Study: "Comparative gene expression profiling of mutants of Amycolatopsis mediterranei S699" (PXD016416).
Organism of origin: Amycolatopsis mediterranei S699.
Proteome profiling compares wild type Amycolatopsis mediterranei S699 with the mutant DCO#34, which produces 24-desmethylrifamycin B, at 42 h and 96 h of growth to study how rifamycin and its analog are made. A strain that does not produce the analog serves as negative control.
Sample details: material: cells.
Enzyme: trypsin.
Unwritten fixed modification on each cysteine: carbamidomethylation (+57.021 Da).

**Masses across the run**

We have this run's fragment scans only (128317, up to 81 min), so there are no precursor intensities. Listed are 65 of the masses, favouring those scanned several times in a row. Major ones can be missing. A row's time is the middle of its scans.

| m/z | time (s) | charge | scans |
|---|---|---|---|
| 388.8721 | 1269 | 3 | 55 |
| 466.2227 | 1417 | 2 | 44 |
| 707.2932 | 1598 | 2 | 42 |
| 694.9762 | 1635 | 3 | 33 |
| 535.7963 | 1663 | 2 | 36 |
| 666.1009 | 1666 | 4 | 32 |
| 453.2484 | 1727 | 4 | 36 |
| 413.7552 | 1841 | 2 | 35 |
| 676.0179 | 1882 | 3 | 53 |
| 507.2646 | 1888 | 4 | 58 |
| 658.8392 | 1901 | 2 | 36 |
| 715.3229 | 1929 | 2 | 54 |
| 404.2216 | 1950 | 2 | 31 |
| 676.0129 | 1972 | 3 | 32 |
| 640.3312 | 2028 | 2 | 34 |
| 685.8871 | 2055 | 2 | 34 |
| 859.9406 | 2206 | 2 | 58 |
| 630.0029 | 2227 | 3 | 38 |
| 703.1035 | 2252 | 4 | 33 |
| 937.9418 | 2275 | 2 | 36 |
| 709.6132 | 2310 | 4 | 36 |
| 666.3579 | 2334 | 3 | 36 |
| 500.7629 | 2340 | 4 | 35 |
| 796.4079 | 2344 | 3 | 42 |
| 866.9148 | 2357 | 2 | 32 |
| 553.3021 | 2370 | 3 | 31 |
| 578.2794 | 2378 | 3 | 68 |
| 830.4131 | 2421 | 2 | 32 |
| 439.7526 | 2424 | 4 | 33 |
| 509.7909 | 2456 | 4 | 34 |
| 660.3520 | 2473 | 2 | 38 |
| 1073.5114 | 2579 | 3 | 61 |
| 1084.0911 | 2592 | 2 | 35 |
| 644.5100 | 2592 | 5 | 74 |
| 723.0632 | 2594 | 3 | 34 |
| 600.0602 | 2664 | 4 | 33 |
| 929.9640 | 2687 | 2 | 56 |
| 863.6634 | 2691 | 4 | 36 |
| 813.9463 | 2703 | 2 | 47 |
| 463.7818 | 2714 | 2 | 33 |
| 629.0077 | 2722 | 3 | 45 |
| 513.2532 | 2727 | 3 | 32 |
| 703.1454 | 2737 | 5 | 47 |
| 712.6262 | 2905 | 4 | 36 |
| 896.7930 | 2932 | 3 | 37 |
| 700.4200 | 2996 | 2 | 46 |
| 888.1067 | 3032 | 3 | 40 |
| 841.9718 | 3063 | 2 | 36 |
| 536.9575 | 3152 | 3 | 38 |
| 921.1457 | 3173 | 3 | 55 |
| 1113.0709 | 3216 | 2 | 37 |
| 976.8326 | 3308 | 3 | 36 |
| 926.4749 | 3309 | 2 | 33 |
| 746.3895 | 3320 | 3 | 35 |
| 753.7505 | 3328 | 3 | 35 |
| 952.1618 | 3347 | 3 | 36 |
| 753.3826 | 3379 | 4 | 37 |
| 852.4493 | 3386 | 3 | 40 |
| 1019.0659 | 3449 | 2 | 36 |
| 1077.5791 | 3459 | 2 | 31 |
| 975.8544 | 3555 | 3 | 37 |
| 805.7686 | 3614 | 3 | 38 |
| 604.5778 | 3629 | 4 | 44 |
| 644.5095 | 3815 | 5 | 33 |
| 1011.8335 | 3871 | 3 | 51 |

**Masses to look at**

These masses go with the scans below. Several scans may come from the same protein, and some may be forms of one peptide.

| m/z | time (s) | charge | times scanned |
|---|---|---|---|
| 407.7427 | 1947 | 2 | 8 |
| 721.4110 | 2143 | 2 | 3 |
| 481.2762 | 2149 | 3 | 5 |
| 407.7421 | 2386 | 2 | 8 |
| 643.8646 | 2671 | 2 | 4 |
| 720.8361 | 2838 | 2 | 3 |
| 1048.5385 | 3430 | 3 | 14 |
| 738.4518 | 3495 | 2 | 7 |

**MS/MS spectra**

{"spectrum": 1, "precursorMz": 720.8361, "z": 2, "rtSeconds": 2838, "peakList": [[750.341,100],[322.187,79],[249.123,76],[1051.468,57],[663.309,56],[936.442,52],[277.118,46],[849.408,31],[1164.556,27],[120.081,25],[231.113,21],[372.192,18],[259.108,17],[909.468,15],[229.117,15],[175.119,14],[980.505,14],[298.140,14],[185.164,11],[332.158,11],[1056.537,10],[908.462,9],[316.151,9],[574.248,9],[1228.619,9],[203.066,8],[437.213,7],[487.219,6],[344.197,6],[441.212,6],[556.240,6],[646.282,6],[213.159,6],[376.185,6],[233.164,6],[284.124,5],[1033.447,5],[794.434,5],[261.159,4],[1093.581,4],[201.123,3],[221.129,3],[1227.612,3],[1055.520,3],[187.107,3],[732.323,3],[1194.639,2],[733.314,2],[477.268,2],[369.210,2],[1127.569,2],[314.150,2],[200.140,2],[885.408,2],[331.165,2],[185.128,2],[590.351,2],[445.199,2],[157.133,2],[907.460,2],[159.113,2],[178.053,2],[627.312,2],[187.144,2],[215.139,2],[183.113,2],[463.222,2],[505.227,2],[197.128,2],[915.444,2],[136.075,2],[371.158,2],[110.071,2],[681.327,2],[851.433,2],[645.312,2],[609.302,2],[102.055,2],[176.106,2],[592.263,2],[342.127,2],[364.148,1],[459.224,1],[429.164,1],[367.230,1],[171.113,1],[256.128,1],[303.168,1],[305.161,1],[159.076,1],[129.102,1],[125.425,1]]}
Possible identities:
#1 EFLDSVSPEDFR - 99%
Ions assigned: a1 (102.06) | imm F (120.08) | internal SV-CO (159.11) | y1 (175.12) | internal SV (187.11) | internal LD-CO (201.12) | internal DS (203.07) | internal LD (229.12) | internal FL-CO (233.16) | a2 (249.12) | b2-H2O (259.11) | internal FL (261.16) | b2 (277.12) | internal LDS-H2O (298.14) | y2-NH3 (305.16) | internal LDS (316.15) | y2 (322.19) | internal PED (342.13) | b3-H2O (372.19) | internal FLD (376.19) | internal SPED (429.16) | y3 (437.21) | internal FLDS (463.22) | b4-H2O (487.22) | b4 (505.23) | b5-H2O (574.25) | b5 (592.26) | y5-NH3 (646.28) | y5 (663.31) | y6-NH3 (733.31) | y6 (750.34) | y7 (849.41) | y8 (936.44) | y9 (1051.47) | y10 (1164.56)

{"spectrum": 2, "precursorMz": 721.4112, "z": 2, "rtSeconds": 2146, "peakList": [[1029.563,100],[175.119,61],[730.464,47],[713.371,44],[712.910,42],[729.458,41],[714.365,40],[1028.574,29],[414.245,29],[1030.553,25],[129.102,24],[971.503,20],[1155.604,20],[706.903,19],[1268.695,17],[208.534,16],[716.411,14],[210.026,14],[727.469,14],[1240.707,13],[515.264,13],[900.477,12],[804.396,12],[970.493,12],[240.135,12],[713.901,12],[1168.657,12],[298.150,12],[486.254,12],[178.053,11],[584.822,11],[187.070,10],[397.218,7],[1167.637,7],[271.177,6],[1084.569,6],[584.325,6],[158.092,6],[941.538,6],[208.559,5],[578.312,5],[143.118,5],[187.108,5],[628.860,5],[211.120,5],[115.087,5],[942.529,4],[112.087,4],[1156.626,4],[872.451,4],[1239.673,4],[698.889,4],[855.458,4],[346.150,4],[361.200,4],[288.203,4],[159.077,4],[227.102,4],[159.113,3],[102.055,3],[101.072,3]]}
Possible identities:
#1 VSARPSDSVALALR - 90%
Ions assigned: imm R-NH3 (112.09) | y1-NH3 (158.09) | a2 (159.11) | y1 (175.12) | b2 (187.11) | b3-H2O (240.14) | y2-NH3 (271.18) | y2 (288.20) | b4-NH3 (397.22) | b4 (414.25) | y11-NH3++ (584.33) | y7 (729.46) | b10 (970.49) | y10 (1028.57) | y11-NH3 (1167.64)

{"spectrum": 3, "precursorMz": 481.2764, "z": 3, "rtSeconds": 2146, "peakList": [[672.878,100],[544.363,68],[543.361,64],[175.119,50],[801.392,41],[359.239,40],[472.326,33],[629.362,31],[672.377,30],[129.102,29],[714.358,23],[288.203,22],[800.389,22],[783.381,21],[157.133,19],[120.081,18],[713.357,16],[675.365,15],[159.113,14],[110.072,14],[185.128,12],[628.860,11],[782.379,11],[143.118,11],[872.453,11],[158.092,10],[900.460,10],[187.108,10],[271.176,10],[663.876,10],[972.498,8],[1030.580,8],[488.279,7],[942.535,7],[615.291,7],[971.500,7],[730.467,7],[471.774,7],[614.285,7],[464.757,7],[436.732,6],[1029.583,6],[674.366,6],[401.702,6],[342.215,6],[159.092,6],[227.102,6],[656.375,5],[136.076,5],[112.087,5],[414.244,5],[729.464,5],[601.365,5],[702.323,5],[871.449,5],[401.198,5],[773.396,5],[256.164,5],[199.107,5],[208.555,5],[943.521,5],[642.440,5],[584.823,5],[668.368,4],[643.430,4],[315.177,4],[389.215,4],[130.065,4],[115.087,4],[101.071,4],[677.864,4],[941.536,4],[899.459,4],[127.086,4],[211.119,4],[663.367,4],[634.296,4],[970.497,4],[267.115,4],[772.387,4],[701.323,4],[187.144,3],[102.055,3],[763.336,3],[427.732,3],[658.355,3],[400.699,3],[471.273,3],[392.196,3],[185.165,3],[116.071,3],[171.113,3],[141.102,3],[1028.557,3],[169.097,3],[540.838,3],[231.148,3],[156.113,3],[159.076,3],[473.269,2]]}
The same neutral mass as scan 2, at another charge and at about the same time. The peaks in common include scan 2's b2, b4, b10, y1, y2 and y7.
Possible identities:
#1 VSARPSDSVALALR - 99%
Ions assigned: imm R-NH3 (112.09) | y1-NH3 (158.09) | a2 (159.11) | b2-H2O (169.10) | y1 (175.12) | b2 (187.11) | internal ALA (256.16) | y2-NH3 (271.18) | y2 (288.20) | internal SAR (315.18) | y3-NH3 (342.22) | y3 (359.24) | b8++ (400.70) | b4 (414.24) | y4 (472.33) | y5 (543.36) | y13-NH3++ (663.37) | b7 (713.36) | y7 (729.46) | b8-H2O (782.38) | b8 (800.39) | b9 (899.46) | b10 (970.50)
Probable second peptide in the scan: KFPEPDKLVVDR (3+), giving y3 (389.22) | y4 (488.28) | y5 (601.37) | y8 (941.54)

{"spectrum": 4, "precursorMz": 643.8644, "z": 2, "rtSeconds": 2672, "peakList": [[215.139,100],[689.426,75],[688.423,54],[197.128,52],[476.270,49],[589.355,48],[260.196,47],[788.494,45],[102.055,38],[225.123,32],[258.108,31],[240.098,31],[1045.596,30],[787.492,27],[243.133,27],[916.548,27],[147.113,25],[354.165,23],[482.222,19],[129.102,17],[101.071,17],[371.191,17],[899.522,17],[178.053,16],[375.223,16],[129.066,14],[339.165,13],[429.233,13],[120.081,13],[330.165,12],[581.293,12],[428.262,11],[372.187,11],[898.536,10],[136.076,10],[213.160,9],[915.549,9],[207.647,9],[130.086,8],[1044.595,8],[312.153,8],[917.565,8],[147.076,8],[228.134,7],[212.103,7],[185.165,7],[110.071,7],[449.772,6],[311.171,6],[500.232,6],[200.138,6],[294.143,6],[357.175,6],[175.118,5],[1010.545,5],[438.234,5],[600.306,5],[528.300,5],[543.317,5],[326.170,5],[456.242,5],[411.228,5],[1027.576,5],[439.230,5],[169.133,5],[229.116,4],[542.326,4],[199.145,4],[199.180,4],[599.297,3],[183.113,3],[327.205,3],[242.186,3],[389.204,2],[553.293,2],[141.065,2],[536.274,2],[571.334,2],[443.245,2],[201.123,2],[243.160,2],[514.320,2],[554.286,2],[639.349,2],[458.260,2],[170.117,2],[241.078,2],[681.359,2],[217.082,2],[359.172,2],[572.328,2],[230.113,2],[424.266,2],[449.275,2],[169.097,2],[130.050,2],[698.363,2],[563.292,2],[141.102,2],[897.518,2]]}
Possible identities:
#1 ELEQVVITDLK - 99%
Ions assigned: imm Q (101.07) | a1 (102.06) | y1-H2O (129.10) | y1-NH3 (130.09) | y1 (147.11) | internal VI-CO (185.17) | internal VV (199.15) | internal QV-CO (200.14) | internal DL-CO (201.12) | internal VI (213.16) | a2 (215.14) | internal TD (217.08) | b2-H2O (225.12) | internal QV (228.13) | internal DL (229.12) | internal EQ-CO (230.11) | internal EQ-H2O (240.10) | y2-H2O (242.19) | b2 (243.13) | internal EQ (258.11) | y2 (260.20) | internal ITD-H2O (312.15) | internal QVV (327.21) | internal ITD (330.17) | internal EQV-H2O (339.17) | b3-H2O (354.17) | internal EQV (357.18) | internal LEQ (371.19) | y3 (375.22) | internal VITD (429.23) | y8-H2O++ (449.28) | internal EQVV (456.24) | y4-H2O (458.26) | y4 (476.27) | b4-H2O (482.22) | b4 (500.23) | y5-NH3 (572.33) | b5-H2O (581.29) | y5 (589.36) | b5 (599.30) | y6 (688.42) | y7 (787.49) | y8 (915.55) | y9 (1044.60)

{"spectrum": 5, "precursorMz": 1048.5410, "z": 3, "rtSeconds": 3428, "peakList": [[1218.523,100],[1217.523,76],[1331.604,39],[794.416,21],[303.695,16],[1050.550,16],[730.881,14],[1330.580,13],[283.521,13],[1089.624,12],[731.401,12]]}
Possible identities:
#1 IGVPIHAVDSVLEEAGLIIPDEQEDEVEK - 60%
Ions assigned: b16++ (794.42) | y10 (1217.52) | y10 iso1 (1218.52) | y11 (1330.58)

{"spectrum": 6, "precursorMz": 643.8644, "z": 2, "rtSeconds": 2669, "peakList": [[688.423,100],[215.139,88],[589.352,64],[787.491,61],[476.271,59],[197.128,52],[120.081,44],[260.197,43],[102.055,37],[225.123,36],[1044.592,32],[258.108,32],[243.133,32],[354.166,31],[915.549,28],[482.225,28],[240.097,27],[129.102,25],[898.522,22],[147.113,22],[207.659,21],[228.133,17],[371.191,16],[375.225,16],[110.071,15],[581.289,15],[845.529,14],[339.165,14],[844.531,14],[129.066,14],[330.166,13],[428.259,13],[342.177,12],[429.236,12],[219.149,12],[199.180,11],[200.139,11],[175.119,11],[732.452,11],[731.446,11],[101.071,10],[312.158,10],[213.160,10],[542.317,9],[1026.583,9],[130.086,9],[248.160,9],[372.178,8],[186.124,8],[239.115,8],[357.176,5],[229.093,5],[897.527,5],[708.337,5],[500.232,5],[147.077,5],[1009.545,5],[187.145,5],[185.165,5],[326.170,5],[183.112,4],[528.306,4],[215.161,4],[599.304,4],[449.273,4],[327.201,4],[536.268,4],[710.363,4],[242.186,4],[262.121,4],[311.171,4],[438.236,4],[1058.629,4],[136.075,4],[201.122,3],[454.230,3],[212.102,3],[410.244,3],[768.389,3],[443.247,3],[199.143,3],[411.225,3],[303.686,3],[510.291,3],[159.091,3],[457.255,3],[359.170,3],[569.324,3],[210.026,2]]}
The same precursor as scan 4 and at about the same time. Shared peaks include scan 4's y2, y3, y4, y5, y6, y7, y8 and y9.
Possible identities:
#1 ELEQVVITDLK - 99%
Ions assigned: imm Q (101.07) | a1 (102.06) | y1-H2O (129.10) | y1-NH3 (130.09) | y1 (147.11) | internal VI-CO (185.17) | internal VV (199.14) | internal QV-CO (200.14) | internal VI (213.16) | a2 (215.14) | b2-H2O (225.12) | internal QV (228.13) | internal EQ-H2O (240.10) | y2-H2O (242.19) | b2 (243.13) | internal EQ (258.11) | y2 (260.20) | internal ITD-H2O (312.16) | internal QVV (327.20) | internal ITD (330.17) | internal EQV-H2O (339.17) | b3-H2O (354.17) | internal EQV (357.18) | internal LEQ (371.19) | b3 (372.18) | y3 (375.23) | internal VITD (429.24) | internal ITDL (443.25) | y8-H2O++ (449.27) | y4 (476.27) | b4-H2O (482.23) | b4 (500.23) | b5-H2O (581.29) | y5 (589.35) | b5 (599.30) | y6 (688.42) | y7 (787.49) | y8-NH3 (898.52) | y8 (915.55) | y9-H2O (1026.58) | y9 (1044.59)

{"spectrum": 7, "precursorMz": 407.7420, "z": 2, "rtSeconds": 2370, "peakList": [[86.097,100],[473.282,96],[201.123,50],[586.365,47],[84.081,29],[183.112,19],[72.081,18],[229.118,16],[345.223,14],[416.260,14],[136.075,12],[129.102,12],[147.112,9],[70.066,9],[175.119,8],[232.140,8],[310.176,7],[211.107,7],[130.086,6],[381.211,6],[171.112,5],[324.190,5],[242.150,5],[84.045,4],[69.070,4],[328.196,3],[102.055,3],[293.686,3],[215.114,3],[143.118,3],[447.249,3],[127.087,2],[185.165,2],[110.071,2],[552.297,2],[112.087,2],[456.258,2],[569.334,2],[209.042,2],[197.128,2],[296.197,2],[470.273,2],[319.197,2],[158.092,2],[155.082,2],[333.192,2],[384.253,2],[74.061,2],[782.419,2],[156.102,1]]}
Possible identities:
#1 EVIGALGR - 99%
Ions assigned: imm V (72.08) | imm E-H2O (84.05) | imm L/I (86.10) | a1 (102.06) | imm R-NH3 (112.09) | internal IG-CO (143.12) | y1-NH3 (158.09) | internal IG (171.11) | y1 (175.12) | a2 (201.12) | b2-H2O (211.11) | y2-NH3 (215.11) | b2 (229.12) | y2 (232.14) | internal IGA (242.15) | y6++ (293.69) | b3-H2O (324.19) | y3-NH3 (328.20) | y3 (345.22) | b4-H2O (381.21) | y4 (416.26) | y5-NH3 (456.26) | y5 (473.28) | y6-NH3 (569.33) | y6 (586.37)

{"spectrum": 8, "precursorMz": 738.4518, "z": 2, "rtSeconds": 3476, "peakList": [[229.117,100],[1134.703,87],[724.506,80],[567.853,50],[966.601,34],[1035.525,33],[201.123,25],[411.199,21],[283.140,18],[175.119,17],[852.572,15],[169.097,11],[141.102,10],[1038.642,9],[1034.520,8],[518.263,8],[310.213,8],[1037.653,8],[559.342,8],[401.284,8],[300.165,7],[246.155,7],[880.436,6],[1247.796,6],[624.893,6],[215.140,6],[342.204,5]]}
Possible identities:
#1 VELPANQPILLLR - 99%
Ions assigned: internal PA-CO (141.10) | internal PA (169.10) | y1 (175.12) | a2 (201.12) | b2 (229.12) | internal PAN (283.14) | b3 (342.20) | y3 (401.28) | internal PANQ (411.20) | y10-NH3++ (559.34) | y10++ (567.85) | y6 (724.51) | y7 (852.57) | y8 (966.60) | y9 (1037.65) | y10 (1134.70) | y11 (1247.80)

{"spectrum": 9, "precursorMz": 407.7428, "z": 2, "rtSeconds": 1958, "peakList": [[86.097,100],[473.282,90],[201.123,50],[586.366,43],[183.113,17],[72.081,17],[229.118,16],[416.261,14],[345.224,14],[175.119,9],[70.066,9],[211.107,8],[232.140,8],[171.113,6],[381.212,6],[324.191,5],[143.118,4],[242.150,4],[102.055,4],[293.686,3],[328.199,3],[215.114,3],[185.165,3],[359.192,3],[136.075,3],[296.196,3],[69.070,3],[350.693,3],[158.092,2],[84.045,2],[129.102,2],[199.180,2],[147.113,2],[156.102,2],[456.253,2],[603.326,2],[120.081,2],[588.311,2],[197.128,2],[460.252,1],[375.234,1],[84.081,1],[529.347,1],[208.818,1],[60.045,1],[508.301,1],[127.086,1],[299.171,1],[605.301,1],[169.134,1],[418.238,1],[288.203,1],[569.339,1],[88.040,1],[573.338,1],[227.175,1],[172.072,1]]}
The same precursor as scan 7, but 7 min earlier. Recurring here: that scan's b2, y1, y2, y3, y4, y5, y6 and y6++.
Possible identities:
#1 EVIGALGR - 99%
Ions assigned: imm V (72.08) | imm E-H2O (84.05) | imm L/I (86.10) | a1 (102.06) | internal IG-CO (143.12) | y1-NH3 (158.09) | internal IG (171.11) | y1 (175.12) | a2 (201.12) | b2-H2O (211.11) | y2-NH3 (215.11) | b2 (229.12) | y2 (232.14) | internal IGA (242.15) | y6++ (293.69) | internal GALG (299.17) | b3-H2O (324.19) | y3-NH3 (328.20) | y3 (345.22) | b4-H2O (381.21) | y4 (416.26) | y5-NH3 (456.25) | y5 (473.28) | y6-NH3 (569.34) | y6 (586.37)

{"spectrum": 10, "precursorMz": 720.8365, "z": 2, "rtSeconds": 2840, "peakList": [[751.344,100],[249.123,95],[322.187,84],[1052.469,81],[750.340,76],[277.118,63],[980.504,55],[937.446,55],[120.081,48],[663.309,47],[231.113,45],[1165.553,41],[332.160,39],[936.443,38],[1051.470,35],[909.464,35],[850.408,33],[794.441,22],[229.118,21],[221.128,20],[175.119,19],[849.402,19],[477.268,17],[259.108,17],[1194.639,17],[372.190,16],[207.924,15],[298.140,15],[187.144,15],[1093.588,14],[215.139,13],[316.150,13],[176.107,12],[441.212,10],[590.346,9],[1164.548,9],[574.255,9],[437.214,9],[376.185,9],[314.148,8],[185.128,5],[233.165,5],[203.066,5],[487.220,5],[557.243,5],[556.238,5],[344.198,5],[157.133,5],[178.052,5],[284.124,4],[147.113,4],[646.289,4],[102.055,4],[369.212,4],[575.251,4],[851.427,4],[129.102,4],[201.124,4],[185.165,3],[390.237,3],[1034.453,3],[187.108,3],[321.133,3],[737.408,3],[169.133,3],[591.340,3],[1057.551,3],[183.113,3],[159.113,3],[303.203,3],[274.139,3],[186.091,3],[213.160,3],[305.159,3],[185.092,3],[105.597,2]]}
Same precursor as scan 1 and at about the same time. Recurring here: that scan's y2, y3, y5, y6, y7, y8, y9 and y10.
Possible identities:
#1 EFLDSVSPEDFR - 99%
Ions assigned: a1 (102.06) | imm F (120.08) | internal SV-CO (159.11) | y1 (175.12) | internal SP (185.09) | internal SV (187.11) | internal LD-CO (201.12) | internal DS (203.07) | internal LD (229.12) | a2 (249.12) | b2-H2O (259.11) | internal SVS (274.14) | b2 (277.12) | internal LDS-H2O (298.14) | y2-NH3 (305.16) | internal LDS (316.15) | y2 (322.19) | b3-H2O (372.19) | internal FLD (376.19) | y3 (437.21) | b4-H2O (487.22) | b5-H2O (574.26) | y5-NH3 (646.29) | y5 (663.31) | y6 (750.34) | y7 (849.40) | y8 (936.44) | y9 (1051.47) | y10 (1164.55)

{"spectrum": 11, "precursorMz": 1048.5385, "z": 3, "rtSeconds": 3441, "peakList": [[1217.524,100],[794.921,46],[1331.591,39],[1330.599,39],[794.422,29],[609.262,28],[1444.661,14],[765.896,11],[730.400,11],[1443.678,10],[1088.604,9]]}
Possible identities:
#1 IGVPIHAVDSVLEEAGLIIPDEQEDEVEK - 90%
Ions assigned: y10++ (609.26) | b14++ (730.40) | b15++ (765.90) | b16++ (794.42) | b16++ iso1 (794.92) | b11 (1088.60) | y10 (1217.52) | y11 (1330.60) | y11 iso1 (1331.59) | y12 (1443.68)

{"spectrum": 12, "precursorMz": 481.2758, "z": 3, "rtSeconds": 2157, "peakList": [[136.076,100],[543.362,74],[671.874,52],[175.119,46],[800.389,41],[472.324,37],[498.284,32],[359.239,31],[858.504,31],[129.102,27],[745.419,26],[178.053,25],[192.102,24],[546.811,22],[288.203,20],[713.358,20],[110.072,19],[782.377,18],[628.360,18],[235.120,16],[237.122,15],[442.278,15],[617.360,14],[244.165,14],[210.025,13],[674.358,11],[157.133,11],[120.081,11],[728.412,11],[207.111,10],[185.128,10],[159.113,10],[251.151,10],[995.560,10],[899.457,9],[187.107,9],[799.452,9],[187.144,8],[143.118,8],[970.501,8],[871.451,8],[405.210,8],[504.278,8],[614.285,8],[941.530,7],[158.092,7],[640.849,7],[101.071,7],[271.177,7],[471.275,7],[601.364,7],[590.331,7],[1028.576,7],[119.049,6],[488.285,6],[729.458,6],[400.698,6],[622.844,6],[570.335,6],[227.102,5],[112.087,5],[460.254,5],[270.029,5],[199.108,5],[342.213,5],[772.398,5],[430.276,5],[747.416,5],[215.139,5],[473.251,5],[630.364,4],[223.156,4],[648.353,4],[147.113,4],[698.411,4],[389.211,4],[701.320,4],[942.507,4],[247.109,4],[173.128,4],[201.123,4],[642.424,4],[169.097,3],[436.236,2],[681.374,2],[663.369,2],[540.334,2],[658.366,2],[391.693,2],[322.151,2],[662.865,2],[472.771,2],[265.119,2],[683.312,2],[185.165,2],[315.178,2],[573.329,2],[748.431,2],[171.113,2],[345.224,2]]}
Same precursor as scan 3 and at about the same time. Shared peaks include that scan's b9, b10, y1, y2, y3, y4, y5 and y7.
Possible identities:
#1 VSARPSDSVALALR - 99%
Ions assigned: imm R-NH3 (112.09) | y1-NH3 (158.09) | a2 (159.11) | b2-H2O (169.10) | y1 (175.12) | b2 (187.11) | y2-NH3 (271.18) | y2 (288.20) | internal SAR (315.18) | y3-NH3 (342.21) | y3 (359.24) | b8-H2O++ (391.69) | b8++ (400.70) | y4 (472.32) | y5 (543.36) | y12++ (628.36) | y6 (642.42) | y13-H2O++ (662.87) | y13-H2O++ iso1 (663.37) | y13++ (671.87) | b7 (713.36) | y7 (729.46) | a8 (772.40) | b8-H2O (782.38) | b8 (800.39) | b9 (899.46) | b10 (970.50) | y10 (1028.58)
Probable second peptide in the scan: YTSPHLQLVTER (3+), giving b2 (265.12) | y3 (405.21) | y4 (504.28) | y5 (617.36) | y6 (745.42) | y7 (858.50) | y8 (995.56)

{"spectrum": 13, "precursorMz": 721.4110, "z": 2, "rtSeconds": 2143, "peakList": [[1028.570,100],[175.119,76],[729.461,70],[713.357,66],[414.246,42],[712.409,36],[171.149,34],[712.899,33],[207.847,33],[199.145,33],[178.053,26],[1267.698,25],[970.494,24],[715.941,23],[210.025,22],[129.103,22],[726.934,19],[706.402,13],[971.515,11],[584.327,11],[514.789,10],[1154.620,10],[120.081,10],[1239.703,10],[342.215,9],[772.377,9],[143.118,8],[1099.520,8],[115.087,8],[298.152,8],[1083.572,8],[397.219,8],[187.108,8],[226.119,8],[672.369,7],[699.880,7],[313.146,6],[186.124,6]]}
Same neutral mass as scan 3, at another charge and at about the same time. Shared peaks include that scan's b2, b4, b7, b10, y1 and y7.
Possible identities:
#1 VSARPSDSVALALR - 99%
Ions assigned: y1 (175.12) | b2 (187.11) | y3-NH3 (342.22) | b4-NH3 (397.22) | b4 (414.25) | y10++ (514.79) | y11-NH3++ (584.33) | precursor-H2O++ (712.41) | precursor-NH3++ (712.90) | b7 (713.36) | y7 (729.46) | b10 (970.49) | y10 (1028.57) | b11 (1083.57) | b12 (1154.62) | a13 (1239.70) | b13 (1267.70)

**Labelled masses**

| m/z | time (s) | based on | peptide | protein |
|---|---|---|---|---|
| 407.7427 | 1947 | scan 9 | EVIGALGR | BFN domain-containing protein (A0A9R0NZI2) |
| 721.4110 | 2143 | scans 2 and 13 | VSARPSDSVALALR | BFN domain-containing protein (A0A9R0NZI2) |
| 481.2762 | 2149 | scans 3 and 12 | VSARPSDSVALALR | BFN domain-containing protein (A0A9R0NZI2) |
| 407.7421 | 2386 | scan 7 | EVIGALGR | BFN domain-containing protein (A0A9R0NZI2) |
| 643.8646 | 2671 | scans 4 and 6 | ELEQVVITDLK | BFN domain-containing protein (A0A9R0NZI2) |
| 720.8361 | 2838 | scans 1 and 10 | EFLDSVSPEDFR | BFN domain-containing protein (A0A9R0NZI2) |
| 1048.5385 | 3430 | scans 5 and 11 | IGVPIHAVDSVLEEAGLIIPDEQEDEVEK | BFN domain-containing protein (A0A9R0NZI2) |
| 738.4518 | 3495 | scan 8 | VELPANQPILLLR | BFN domain-containing protein (A0A9R0NZI2) |

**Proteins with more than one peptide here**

- Scans 1, 2, 3, 4, 6, 7, 8, 9, 10, 11, 12 and 13: 6 peptides of BFN domain-containing protein (RAM_25395, A0A9R0NZI2). These scans cover residues 11-23, 63-81, 97-139 and 142-153 of its 157 residues. Scan 5 may belong here too.